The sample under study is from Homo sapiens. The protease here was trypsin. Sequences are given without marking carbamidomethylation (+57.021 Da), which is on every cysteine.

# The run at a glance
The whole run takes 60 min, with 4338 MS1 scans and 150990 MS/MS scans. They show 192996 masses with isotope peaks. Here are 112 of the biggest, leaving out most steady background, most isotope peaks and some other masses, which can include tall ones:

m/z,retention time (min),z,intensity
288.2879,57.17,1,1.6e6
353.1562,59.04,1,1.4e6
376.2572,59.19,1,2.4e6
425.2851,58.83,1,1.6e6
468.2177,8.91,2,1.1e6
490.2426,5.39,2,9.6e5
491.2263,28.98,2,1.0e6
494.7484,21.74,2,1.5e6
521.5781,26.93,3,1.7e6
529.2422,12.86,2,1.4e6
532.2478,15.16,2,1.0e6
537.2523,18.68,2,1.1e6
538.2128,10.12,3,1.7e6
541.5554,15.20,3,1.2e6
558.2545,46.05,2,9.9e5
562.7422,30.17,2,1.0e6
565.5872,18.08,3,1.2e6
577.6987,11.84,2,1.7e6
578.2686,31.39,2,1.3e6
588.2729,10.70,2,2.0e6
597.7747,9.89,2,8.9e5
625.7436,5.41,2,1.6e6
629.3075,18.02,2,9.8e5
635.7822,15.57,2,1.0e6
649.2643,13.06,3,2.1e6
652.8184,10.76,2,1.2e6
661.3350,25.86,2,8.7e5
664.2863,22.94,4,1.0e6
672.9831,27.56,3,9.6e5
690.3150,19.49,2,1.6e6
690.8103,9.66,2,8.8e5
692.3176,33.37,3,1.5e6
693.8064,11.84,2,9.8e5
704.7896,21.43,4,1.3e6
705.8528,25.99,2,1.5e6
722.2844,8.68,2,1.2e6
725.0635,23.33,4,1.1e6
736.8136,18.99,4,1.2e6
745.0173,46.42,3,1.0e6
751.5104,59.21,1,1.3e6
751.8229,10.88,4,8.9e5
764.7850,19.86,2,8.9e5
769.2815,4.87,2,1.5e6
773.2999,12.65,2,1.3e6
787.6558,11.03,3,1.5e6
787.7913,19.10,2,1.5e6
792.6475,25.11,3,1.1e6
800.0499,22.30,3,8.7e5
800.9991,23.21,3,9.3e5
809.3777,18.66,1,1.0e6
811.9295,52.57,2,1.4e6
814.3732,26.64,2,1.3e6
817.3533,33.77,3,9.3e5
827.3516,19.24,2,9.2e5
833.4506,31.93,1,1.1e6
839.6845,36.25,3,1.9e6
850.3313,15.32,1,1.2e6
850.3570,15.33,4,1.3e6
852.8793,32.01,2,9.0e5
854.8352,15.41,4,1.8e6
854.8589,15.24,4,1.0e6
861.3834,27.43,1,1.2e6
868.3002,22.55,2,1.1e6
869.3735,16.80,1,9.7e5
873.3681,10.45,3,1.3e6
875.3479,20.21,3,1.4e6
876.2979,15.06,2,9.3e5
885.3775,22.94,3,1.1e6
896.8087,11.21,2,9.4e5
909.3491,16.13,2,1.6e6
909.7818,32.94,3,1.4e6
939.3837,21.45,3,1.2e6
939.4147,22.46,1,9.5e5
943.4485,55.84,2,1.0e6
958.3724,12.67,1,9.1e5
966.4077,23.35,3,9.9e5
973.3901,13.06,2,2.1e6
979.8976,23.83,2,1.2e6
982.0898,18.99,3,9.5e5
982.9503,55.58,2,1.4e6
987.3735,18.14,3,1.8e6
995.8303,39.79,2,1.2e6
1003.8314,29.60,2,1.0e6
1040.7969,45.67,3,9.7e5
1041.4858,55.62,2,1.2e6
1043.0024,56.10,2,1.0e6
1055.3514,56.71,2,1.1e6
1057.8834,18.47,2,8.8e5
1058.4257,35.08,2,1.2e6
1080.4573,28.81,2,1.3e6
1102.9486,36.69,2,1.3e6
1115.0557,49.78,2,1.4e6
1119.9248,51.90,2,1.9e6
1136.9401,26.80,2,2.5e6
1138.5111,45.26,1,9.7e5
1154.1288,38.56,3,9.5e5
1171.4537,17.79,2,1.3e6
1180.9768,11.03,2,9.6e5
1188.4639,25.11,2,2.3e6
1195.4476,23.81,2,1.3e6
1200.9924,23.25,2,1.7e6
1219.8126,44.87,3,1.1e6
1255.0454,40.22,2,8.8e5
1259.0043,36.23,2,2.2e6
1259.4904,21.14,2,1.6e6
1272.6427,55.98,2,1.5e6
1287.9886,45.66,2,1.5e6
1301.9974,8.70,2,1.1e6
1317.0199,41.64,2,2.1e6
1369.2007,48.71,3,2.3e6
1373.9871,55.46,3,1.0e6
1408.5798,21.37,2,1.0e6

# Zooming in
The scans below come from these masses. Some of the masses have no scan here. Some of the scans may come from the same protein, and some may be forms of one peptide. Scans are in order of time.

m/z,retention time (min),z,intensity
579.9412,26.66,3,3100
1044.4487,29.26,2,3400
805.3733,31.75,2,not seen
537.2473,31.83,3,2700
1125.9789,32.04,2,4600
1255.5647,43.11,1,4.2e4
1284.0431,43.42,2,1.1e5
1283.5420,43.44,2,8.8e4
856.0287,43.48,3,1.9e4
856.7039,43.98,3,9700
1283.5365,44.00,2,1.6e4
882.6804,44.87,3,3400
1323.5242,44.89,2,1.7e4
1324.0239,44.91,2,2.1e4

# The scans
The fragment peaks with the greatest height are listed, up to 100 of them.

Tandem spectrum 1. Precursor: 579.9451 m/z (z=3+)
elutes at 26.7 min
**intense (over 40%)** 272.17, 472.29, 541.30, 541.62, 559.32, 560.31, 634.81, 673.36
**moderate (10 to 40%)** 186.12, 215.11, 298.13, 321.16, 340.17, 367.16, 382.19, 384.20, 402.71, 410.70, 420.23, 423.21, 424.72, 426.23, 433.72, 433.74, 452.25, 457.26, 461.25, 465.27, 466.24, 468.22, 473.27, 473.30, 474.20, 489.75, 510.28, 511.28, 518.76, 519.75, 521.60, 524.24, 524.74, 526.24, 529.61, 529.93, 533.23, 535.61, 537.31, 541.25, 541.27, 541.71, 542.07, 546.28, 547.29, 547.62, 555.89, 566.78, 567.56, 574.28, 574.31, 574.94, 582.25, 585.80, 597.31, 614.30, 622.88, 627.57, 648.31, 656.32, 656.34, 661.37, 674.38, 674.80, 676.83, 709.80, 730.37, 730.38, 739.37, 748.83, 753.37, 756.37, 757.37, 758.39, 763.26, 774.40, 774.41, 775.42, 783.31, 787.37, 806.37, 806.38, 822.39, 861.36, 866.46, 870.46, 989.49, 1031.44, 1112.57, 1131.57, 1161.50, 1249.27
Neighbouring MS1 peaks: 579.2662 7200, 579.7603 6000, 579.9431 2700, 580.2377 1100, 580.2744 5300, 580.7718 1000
Peptide call: KLMHSSS[Phospho]LTNSSIPR
Confidence: 50%
Other possibilities: KLMHSS[Phospho]SLTNSSIPR - 40%
The peaks do not settle the modification site.
Labelled peaks for the leading candidate: 272.17 [y2]; 472.29 [y4]; 559.32 [y5]; 673.36 [y6]; 774.41 [y7]; 748.83 [y13(2+)]; 510.28 [b4]; 597.31 [b5]; 533.23 [b9(2+)]; 541.30 [y5-H2O]; 656.34 [y6-NH3]; 757.37 [y7-NH3]; 870.46 [y8-NH3]; 674.80 [y12-NH3(2+)]; 756.37 [y14-H3PO4(2+)]; 753.37 [b7-H3PO4]; 866.46 [b8-H3PO4]; 433.74 [b8-H3PO4(2+)]; 474.20 [b8-NH3(2+)]; 524.24 [b9-H2O(2+)]; 524.74 [b9-NH3(2+)]; 1161.50 [b10-H2O]; 541.27 [b10-H3PO4(2+)]; 547.29 [precursor-H3PO4(3+)]; 574.28 [precursor-NH3(3+)]; 547.62 [precursor-H3PO4(3+) isotope]

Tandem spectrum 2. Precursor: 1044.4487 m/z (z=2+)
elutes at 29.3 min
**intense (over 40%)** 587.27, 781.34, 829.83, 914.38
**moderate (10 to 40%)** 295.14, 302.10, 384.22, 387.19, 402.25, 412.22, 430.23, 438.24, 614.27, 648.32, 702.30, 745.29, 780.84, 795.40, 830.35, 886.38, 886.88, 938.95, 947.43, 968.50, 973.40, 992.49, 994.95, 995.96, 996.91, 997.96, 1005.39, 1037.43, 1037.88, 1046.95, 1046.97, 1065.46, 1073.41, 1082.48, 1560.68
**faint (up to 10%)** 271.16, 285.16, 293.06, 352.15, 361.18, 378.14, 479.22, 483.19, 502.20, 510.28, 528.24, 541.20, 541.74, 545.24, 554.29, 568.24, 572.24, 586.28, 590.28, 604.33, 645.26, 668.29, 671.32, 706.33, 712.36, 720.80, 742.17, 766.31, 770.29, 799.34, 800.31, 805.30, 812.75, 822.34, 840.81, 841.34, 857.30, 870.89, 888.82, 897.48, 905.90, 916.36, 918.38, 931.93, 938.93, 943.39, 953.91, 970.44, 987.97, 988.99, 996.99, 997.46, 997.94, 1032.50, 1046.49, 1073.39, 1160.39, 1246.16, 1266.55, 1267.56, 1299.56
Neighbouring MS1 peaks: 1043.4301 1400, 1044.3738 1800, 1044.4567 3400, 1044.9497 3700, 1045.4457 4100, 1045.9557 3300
Peptide call: QSTIPQS[Phospho]PSPAPDDPEEGR
Confidence: 99%
Labelled peaks: 361.18 [y3]; 587.27 [y5]; 702.30 [y6]; 914.38 [y8]; 1082.48 [y10]; 541.74 [y10(2+)]; 1266.55 [y12]; 829.83 [y15(2+)]; 886.38 [y16(2+)]; 430.23 [b4]; 822.34 [b7]; 800.31 [y7-NH3]; 1065.46 [y10-NH3]; 668.29 [y13-H3PO4(2+)]; 1560.68 [y15-H3PO4]; 780.84 [y15-H3PO4(2+)]; 412.22 [b4-H2O]; 805.30 [b7-NH3]; 781.34 [y15-H3PO4(2+) isotope]; 886.88 [y16(2+) isotope]; 1267.56 [y12 isotope]

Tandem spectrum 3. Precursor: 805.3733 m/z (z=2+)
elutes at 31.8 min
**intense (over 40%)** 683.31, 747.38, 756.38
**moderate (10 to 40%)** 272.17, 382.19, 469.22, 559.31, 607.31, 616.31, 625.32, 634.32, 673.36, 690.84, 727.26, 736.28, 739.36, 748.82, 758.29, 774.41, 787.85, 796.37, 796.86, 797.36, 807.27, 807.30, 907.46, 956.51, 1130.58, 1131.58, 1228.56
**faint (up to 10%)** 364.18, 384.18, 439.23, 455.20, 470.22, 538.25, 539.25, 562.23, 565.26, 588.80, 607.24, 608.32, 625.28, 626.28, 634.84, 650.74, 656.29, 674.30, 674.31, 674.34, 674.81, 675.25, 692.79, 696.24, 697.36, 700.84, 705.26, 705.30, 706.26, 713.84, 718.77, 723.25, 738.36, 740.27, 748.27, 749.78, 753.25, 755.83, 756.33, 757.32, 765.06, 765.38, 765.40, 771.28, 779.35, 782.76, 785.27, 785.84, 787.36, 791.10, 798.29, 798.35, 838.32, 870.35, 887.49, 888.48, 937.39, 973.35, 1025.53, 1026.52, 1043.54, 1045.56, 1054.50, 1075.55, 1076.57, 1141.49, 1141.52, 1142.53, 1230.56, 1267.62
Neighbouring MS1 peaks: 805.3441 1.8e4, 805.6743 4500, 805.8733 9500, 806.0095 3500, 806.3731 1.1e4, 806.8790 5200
Peptide call: LMHSSS[Phospho]LTNSSIPR
Confidence: 95%
Labelled peaks: 272.17 [y2]; 559.31 [y5]; 673.36 [y6]; 774.41 [y7]; 887.49 [y8]; 1054.50 [y9]; 1141.52 [y10]; 1228.56 [y11]; 683.31 [y12(2+)]; 748.82 [y13(2+)]; 382.19 [b3]; 469.22 [b4]; 723.25 [b6]; 937.39 [b8]; 956.51 [y9-H3PO4]; 1043.54 [y10-H3PO4]; 1130.58 [y11-H3PO4]; 1267.62 [y12-H3PO4]; 634.32 [y12-H3PO4(2+)]; 674.31 [y12-H2O(2+)]; 674.81 [y12-NH3(2+)]; 364.18 [b3-H2O]; 538.25 [b5-H2O]; 625.28 [b6-H3PO4]; 738.36 [b7-H3PO4]; 756.38 [precursor-H3PO4(2+)]; 796.37 [precursor-H2O(2+)]; 796.86 [precursor-NH3(2+)]; 797.36 [precursor-NH3(2+) isotope]

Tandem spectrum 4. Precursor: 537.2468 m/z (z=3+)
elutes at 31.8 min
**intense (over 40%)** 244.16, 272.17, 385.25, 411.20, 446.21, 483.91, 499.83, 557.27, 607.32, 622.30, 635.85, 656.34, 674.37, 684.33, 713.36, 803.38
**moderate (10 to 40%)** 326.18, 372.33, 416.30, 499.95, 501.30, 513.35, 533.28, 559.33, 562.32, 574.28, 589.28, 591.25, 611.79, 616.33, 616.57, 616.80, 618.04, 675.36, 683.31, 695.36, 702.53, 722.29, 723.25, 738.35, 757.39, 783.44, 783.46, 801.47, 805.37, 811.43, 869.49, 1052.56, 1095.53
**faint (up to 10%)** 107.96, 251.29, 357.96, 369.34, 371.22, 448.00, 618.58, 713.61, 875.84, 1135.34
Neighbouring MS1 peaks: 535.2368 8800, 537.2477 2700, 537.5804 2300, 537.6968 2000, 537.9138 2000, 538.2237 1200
Peptide call: LMHSS[Phospho]SLTNSSIPR
Confidence: 35%
Other possibilities: LMHS[Phospho]SSLTNSSIPR - 30%; LMHSSS[Phospho]LTNSSIPR - 20%
The peaks do not settle the modification site.
Labelled peaks for the leading candidate: 272.17 [y2]; 385.25 [y3]; 559.33 [y5]; 683.31 [y12(2+)]; 723.25 [b6]; 656.34 [y6-NH3]; 757.39 [y7-NH3]; 869.49 [y8-H2O]; 738.35 [b7-H3PO4]; 805.37 [precursor(2+)]

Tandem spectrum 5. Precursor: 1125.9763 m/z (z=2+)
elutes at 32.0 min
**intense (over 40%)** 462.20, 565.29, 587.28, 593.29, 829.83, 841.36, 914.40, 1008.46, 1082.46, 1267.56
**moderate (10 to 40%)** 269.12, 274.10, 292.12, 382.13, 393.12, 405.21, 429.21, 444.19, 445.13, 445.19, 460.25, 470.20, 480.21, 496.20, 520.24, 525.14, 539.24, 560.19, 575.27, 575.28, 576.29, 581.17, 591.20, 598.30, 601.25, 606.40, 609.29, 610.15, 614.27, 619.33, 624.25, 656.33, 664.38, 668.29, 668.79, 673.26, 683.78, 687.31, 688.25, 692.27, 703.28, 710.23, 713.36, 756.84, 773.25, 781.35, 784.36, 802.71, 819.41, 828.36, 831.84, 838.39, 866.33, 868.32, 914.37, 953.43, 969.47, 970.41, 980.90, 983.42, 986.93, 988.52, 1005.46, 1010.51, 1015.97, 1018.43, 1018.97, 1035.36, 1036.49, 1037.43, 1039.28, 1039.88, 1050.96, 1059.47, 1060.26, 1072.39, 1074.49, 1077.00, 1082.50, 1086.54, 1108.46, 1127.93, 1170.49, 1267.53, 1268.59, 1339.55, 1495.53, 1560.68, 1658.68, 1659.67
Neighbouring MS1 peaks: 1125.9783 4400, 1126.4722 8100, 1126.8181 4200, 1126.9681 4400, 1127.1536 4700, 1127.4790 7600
Relative to scan 2, the neutral mass is about 163.06 Da heavier. Shared peaks include that scan's y5, y8 and y15(2+). Shifted by that mass: that scan's b4 to 593.29 (b5 here).
Peptide call: YQSTIPQS[Phospho]PSPAPDDPEEGR
Confidence: 50%
Other possibilities: YQSTIPQSPS[Phospho]PAPDDPEEGR - 25%
The peaks do not settle the modification site.
Labelled peaks for the leading candidate: 587.28 [y5]; 914.40 [y8]; 1658.68 [y15]; 829.83 [y15(2+)]; 480.21 [b4]; 593.29 [b5]; 1082.46 [b9]; 668.29 [y13-H3PO4(2+)]; 1560.68 [y15-H3PO4]; 462.20 [b4-H2O]; 575.28 [b5-H2O]; 565.29 [a5]; 1077.00 [precursor-H3PO4(2+)]; 668.79 [y13-H3PO4(2+) isotope]; 1659.67 [y15 isotope]

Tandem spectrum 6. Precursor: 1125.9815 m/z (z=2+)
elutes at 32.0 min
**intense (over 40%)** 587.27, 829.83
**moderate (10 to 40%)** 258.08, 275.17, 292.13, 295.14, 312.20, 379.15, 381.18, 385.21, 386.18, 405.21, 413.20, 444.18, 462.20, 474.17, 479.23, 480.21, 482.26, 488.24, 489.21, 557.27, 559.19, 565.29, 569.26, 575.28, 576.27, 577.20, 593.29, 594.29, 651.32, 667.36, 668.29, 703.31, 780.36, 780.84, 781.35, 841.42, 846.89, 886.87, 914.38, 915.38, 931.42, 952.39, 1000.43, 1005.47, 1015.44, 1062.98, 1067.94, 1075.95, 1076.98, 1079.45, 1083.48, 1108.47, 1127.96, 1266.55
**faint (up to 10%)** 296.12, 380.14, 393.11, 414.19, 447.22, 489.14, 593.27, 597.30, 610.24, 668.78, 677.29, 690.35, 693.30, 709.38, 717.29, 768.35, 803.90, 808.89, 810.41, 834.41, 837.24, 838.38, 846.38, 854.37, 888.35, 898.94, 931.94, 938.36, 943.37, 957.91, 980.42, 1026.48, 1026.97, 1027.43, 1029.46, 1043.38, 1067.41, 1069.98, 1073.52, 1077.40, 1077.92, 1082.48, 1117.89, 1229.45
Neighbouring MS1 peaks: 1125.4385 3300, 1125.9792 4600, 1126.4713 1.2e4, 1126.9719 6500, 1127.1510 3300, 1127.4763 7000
Relative to scan 2, this peptide measures about 163.07 Da heavier. The peaks in common include that scan's y5, y8 and y15(2+). Shifted by that mass: scan 2's b4 to 593.29 (b5 here).
Peptide call: YQSTIPQS[Phospho]PSPAPDDPEEGR
Confidence: 95%
Labelled peaks: 587.27 [y5]; 914.38 [y8]; 717.29 [y13(2+)]; 829.83 [y15(2+)]; 980.42 [y18(2+)]; 292.13 [b2]; 379.15 [b3]; 480.21 [b4]; 593.29 [b5]; 690.35 [b6]; 1082.48 [b9]; 1266.55 [b11]; 569.26 [y5-H2O]; 668.29 [y13-H3PO4(2+)]; 780.84 [y15-H3PO4(2+)]; 931.42 [y18-H3PO4(2+)]; 462.20 [b4-H2O]; 575.28 [b5-H2O]; 576.27 [b5-NH3]; 1076.98 [precursor-H3PO4(2+)]; 577.20 [int PQS[Phospho]PS]; 781.35 [y15-H3PO4(2+) isotope]

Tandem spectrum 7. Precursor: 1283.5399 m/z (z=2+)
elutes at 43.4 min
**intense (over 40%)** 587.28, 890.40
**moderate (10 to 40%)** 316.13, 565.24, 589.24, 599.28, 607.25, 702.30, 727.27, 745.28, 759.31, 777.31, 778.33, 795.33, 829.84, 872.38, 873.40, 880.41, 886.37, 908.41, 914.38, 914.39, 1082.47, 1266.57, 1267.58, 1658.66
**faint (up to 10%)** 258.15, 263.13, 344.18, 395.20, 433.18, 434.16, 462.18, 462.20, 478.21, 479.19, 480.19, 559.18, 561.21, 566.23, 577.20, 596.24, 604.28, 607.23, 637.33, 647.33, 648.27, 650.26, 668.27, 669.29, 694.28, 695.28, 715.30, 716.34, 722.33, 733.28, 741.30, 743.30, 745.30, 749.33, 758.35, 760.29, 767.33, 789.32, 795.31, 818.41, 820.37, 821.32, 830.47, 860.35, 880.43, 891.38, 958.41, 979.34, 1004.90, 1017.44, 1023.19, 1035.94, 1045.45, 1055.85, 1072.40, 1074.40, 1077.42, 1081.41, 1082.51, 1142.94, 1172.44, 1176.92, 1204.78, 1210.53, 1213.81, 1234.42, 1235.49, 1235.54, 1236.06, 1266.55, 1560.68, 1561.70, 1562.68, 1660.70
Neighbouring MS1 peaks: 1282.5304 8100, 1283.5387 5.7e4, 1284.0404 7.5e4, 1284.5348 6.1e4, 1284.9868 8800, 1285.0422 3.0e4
Compared with scan 6, the neutral mass is about 315.12 Da heavier. Shared peaks include that scan's y5, y8 and y15(2+). Moved by the same mass: that scan's b2 to 607.25 (b4 here), b3 to 694.28 (b5 here), b4 to 795.33 (b6 here), b5 to 908.41 (b7 here).
Peptide call: EWYQSTIPQS[Phospho]PSPAPDDPEEGR
Confidence: 90%
Other possibilities: EWYQSTIPQSPS[Phospho]PAPDDPEEGR - 10%
The peaks do not settle the modification site.
Labelled peaks for the leading candidate: 587.28 [y5]; 702.30 [y6]; 914.39 [y8]; 1082.47 [y10]; 1266.57 [y12]; 1658.66 [y15]; 829.84 [y15(2+)]; 886.37 [y16(2+)]; 316.13 [b2]; 479.19 [b3]; 607.25 [b4]; 694.28 [b5]; 795.33 [b6]; 908.41 [b7]; 1560.68 [y15-H3PO4]; 821.32 [y15-NH3(2+)]; 1035.94 [y19-NH3(2+)]; 589.24 [b4-H2O]; 777.31 [b6-H2O]; 890.40 [b7-H2O]; 891.38 [b7-NH3]; 767.33 [a6]; 478.21 [int WYQ]; 565.24 [int WYQS]; 577.20 [int PQS[Phospho]PS]; 1267.58 [y12 isotope]; 1561.70 [y15-H3PO4 isotope]

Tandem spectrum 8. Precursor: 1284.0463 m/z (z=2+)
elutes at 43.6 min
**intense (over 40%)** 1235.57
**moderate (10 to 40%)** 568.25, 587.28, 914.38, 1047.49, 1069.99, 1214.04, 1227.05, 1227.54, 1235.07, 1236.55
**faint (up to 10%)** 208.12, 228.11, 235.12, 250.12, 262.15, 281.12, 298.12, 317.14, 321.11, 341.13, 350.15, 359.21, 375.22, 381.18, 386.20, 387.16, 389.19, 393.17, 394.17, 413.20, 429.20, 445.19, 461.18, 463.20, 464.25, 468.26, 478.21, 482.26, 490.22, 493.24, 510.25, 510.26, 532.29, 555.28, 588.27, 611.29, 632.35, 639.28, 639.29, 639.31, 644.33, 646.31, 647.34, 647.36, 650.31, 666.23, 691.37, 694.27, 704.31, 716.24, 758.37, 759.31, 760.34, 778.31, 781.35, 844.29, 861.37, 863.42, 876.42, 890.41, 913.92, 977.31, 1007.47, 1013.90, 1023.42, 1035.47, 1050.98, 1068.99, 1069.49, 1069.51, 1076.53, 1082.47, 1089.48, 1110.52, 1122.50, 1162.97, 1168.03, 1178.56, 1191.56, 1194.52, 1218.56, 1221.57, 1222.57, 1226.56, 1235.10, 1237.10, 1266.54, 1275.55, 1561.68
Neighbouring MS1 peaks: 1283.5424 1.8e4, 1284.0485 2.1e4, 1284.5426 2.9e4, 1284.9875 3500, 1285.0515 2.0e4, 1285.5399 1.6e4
Peptide call: EWYQSTIPQS[Phospho]PSPAPDDPEEGR via the M+1 peak
Confidence: 65%
Other possibilities: EWYQST[Phospho]IPQSPSPAPDDPEEGR via the M+1 peak - 10%; EWYQSTIPQSPS[Phospho]PAPDDPEEGR via the M+1 peak - 10%
The peaks do not settle the modification site.
Labelled peaks for the leading candidate: 490.22 [y4]; 587.28 [y5]; 914.38 [y8]; 1082.47 [y10]; 298.12 [b2-H2O]; 461.18 [b3-H2O]; 890.41 [b7-H2O]

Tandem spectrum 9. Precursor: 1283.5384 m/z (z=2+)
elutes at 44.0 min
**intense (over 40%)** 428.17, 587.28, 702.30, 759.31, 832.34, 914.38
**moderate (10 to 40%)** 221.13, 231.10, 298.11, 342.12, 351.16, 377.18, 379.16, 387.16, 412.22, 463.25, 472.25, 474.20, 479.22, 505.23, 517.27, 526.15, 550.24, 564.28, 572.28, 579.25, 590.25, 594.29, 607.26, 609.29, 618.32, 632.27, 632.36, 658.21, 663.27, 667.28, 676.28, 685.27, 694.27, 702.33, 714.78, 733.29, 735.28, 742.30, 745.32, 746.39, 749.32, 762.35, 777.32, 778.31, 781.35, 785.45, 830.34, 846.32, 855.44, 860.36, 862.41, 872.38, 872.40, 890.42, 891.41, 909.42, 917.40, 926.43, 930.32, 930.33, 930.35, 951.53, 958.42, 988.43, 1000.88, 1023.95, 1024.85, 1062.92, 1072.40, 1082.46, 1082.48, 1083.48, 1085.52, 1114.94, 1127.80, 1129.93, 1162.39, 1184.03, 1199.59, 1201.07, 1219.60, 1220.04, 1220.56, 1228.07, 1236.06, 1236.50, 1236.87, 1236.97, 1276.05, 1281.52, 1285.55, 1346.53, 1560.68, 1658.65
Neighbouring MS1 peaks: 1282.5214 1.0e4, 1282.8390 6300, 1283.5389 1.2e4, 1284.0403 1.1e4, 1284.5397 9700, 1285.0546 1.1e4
The same precursor as scan 7. A modification may sit on another residue here, which would move the fragments between the two sites. Shared peaks include that scan's b4, b5, y5, y6, y8, y10 and y15.
Peptide call: EWYQSTIPQSPS[Phospho]PAPDDPEEGR
Confidence: 85%
Labelled peaks: 587.28 [y5]; 702.30 [y6]; 914.38 [y8]; 1082.48 [y10]; 1346.53 [y12]; 1658.65 [y15]; 607.26 [b4]; 694.27 [b5]; 1220.56 [b10]; 685.27 [y6-NH3]; 1560.68 [y15-H3PO4]; 298.11 [b2-H2O]; 676.28 [b5-H2O]; 777.32 [b6-H2O]; 778.31 [b6-NH3]; 890.42 [b7-H2O]; 891.41 [b7-NH3]; 988.43 [b8-NH3]; 579.25 [a4]; 1083.48 [y10 isotope]

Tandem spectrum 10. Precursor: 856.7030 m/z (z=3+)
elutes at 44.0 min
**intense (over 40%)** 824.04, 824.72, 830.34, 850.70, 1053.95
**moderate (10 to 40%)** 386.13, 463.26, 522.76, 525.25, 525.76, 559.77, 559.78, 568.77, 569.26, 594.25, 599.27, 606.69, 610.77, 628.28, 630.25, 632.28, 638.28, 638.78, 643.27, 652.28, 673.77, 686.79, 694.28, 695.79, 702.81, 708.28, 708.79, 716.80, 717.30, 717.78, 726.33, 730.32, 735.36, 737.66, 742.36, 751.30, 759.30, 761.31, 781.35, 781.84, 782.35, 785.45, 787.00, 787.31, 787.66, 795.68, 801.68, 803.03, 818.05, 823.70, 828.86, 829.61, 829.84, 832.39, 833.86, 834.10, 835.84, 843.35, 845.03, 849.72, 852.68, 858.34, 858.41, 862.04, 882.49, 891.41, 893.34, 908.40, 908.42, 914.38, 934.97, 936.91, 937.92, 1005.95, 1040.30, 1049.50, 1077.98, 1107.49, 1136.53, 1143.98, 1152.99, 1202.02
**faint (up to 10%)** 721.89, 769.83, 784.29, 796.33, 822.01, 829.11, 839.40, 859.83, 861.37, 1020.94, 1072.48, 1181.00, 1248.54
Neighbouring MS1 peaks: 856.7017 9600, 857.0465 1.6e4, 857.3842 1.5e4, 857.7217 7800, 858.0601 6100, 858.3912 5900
Peptide call: none found

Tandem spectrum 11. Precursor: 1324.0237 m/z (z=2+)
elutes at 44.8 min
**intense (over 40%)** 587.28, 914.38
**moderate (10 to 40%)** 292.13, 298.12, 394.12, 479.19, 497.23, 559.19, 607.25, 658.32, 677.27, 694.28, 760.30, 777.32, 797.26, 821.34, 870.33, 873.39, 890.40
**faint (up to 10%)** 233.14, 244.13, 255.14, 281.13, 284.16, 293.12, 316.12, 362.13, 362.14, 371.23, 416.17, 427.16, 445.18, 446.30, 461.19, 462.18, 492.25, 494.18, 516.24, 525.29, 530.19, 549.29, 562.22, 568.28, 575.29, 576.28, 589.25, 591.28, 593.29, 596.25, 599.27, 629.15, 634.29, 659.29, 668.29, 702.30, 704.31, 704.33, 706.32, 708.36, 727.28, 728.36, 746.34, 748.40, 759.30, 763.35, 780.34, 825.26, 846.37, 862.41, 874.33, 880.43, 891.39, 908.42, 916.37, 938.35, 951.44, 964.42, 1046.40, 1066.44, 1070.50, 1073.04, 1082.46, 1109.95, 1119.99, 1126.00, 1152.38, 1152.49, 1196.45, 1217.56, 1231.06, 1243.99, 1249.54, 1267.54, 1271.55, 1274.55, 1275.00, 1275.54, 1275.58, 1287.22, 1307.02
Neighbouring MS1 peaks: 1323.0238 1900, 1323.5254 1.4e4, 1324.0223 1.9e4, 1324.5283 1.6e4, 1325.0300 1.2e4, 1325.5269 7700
Peptide call: EWYQSTIPQS[Phospho]PS[Phospho]PAPDDPEEGR via the M+1 peak
Confidence: 80%
Other possibilities: EWYQST[Phospho]IPQS[Phospho]PSPAPDDPEEGR via the M+1 peak - 10%
The peaks do not settle the modification site.
Labelled peaks for the leading candidate: 587.28 [y5]; 702.30 [y6]; 914.38 [y8]; 1082.46 [y10]; 316.12 [b2]; 479.19 [b3]; 607.25 [b4]; 694.28 [b5]; 908.42 [b7]; 298.12 [b2-H2O]; 461.19 [b3-H2O]; 589.25 [b4-H2O]; 677.27 [b5-NH3]; 777.32 [b6-H2O]; 890.40 [b7-H2O]; 891.39 [b7-NH3]; 1274.55 [precursor-H3PO4(2+)]

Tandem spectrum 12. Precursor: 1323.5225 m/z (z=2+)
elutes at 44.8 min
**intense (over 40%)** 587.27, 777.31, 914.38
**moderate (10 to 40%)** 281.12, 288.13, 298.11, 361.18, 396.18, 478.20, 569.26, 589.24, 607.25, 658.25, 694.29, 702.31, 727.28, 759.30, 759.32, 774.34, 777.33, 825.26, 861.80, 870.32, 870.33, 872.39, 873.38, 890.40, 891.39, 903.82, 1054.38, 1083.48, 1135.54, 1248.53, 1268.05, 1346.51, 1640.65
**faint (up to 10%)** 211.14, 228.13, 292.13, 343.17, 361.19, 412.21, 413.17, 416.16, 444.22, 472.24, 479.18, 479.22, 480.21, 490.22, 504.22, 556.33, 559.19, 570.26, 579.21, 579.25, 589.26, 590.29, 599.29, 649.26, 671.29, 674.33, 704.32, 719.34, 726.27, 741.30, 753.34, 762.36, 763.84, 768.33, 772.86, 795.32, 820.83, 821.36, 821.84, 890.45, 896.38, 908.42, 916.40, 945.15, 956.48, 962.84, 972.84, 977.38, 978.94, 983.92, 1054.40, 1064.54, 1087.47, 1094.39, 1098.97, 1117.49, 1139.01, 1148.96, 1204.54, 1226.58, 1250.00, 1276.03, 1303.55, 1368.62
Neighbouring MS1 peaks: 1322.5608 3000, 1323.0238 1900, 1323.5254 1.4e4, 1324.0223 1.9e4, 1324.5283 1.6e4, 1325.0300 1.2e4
Compared with scan 7, the neutral mass is about 79.97 Da heavier. Recurring here: scan 7's b3, b4, b5, b6, b7, y5, y6 and y8. Shifted by that mass: scan 7's y12 to 1346.51.
Peptide call: EWYQSTIPQS[Phospho]PS[Phospho]PAPDDPEEGR
Confidence: 90%
Labelled peaks: 361.18 [y3]; 490.22 [y4]; 587.27 [y5]; 702.31 [y6]; 914.38 [y8]; 1346.51 [y12]; 479.18 [b3]; 607.25 [b4]; 694.29 [b5]; 795.32 [b6]; 908.42 [b7]; 343.17 [y3-H2O]; 569.26 [y5-H2O]; 570.26 [y5-NH3]; 896.38 [y8-H2O]; 1248.53 [y12-H3PO4]; 1640.65 [y15-H3PO4]; 820.83 [y15-H3PO4(2+)]; 1250.00 [y21-H2O(2+)]; 298.11 [b2-H2O]; 589.24 [b4-H2O]; 777.31 [b6-H2O]; 890.40 [b7-H2O]; 891.39 [b7-NH3]; 288.13 [a2]; 211.14 [int IP]; 292.13 [int YQ]; 478.20 [int WYQ]; 480.21 [int YQST]

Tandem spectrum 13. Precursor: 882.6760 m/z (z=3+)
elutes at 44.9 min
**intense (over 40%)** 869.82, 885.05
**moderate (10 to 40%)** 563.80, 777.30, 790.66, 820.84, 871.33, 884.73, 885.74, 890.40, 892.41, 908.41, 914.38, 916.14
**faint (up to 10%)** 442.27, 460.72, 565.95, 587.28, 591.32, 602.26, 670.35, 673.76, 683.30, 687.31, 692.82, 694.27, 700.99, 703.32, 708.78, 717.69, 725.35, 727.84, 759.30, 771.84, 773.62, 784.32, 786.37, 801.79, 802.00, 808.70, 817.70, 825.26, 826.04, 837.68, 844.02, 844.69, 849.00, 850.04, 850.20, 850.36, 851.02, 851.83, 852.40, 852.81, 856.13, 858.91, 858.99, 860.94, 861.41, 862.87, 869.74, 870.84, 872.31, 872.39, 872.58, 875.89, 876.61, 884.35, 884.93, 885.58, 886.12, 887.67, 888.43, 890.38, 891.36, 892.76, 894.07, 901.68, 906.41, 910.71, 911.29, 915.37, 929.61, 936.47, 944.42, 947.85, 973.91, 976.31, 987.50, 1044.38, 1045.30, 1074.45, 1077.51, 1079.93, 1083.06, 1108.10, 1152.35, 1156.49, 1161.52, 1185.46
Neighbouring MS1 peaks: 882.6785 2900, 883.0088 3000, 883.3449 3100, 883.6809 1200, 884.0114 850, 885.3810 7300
Same neutral mass as scan 12, in a different charge state and at about the same time. Shared peaks include scan 12's b5, b7, y5 and y8.
Peptide call: EWYQSTIPQS[Phospho]PS[Phospho]PAPDDPEEGR
Confidence: 60%
Labelled peaks: 587.28 [y5]; 914.38 [y8]; 673.76 [y12(2+)]; 869.82 [y15(2+)]; 694.27 [b5]; 908.41 [b7]; 820.84 [y15-H3PO4(2+)]; 777.30 [b6-H2O]; 890.40 [b7-H2O]

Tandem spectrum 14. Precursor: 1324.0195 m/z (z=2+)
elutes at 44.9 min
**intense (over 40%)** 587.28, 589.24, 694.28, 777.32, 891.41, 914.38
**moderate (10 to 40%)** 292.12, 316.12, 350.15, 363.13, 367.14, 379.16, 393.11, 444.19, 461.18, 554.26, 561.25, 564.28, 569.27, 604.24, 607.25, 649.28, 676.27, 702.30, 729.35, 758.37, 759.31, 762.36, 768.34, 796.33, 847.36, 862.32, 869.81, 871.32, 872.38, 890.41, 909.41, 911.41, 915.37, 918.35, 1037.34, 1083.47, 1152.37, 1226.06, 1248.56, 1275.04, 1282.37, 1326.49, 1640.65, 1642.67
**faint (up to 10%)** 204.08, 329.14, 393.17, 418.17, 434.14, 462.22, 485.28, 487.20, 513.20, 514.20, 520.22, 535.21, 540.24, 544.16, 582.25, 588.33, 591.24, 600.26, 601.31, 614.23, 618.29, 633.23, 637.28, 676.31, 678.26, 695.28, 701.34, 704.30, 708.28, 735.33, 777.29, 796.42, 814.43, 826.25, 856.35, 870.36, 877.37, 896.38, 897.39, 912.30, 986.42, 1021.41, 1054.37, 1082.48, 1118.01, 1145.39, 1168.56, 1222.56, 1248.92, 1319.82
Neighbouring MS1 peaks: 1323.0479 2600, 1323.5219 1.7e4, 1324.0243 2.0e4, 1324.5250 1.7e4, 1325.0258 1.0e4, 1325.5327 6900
Peptide call: EWYQSTIPQS[Phospho]PS[Phospho]PAPDDPEEGR via the M+1 peak
Confidence: 98%
Labelled peaks: 587.28 [y5]; 702.30 [y6]; 914.38 [y8]; 1082.48 [y10]; 869.81 [y15(2+)]; 316.12 [b2]; 607.25 [b4]; 694.28 [b5]; 569.27 [y5-H2O]; 896.38 [y8-H2O]; 1248.56 [y12-H3PO4]; 708.28 [y13-H3PO4(2+)]; 1640.65 [y15-H3PO4]; 877.37 [y16-H3PO4(2+)]; 461.18 [b3-H2O]; 589.24 [b4-H2O]; 676.27 [b5-H2O]; 777.32 [b6-H2O]; 890.41 [b7-H2O]; 379.16 [int YQS]; 393.11 [int PQS[Phospho]]; 891.41 [b7-H2O isotope]; 897.39 [y8-H2O isotope]

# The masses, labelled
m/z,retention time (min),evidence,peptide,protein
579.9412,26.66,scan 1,KLMHSSS[Phospho]LTNSSIPR (site uncertain),PDE4D
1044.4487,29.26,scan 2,QSTIPQS[Phospho]PSPAPDDPEEGR,PDE4D
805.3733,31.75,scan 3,LMHSSS[Phospho]LTNSSIPR,PDE4D
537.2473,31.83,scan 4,LMHSS[Phospho]SLTNSSIPR (site uncertain),PDE4D
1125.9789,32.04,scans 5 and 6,YQSTIPQS[Phospho]PSPAPDDPEEGR,PDE4D
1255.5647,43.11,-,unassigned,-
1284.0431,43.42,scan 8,EWYQSTIPQS[Phospho]PSPAPDDPEEGR via the M+1 peak (site uncertain),PDE4D
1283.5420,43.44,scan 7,EWYQSTIPQS[Phospho]PSPAPDDPEEGR (site uncertain),PDE4D
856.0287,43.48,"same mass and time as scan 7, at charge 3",EWYQSTIPQS[Phospho]PSPAPDDPEEGR (site uncertain),PDE4D
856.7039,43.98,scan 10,unassigned,-
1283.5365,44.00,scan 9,EWYQSTIPQSPS[Phospho]PAPDDPEEGR,PDE4D
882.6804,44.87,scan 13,EWYQSTIPQS[Phospho]PS[Phospho]PAPDDPEEGR (uncertain),"PDE4D, if the peptide is right"
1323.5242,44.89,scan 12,EWYQSTIPQS[Phospho]PS[Phospho]PAPDDPEEGR,PDE4D
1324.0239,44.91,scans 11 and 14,EWYQSTIPQS[Phospho]PS[Phospho]PAPDDPEEGR via the M+1 peak,PDE4D

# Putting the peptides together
- Scans 1, 2, 3, 4, 6, 7, 8, 9, 11, 12 and 14: 5 peptides of 3',5'-cyclic-AMP phosphodiesterase 4D (PDE4D, Q08499). These scans cover residues 369-383 and 706-727 of its 809 residues. Scans 5 and 13 may belong here too.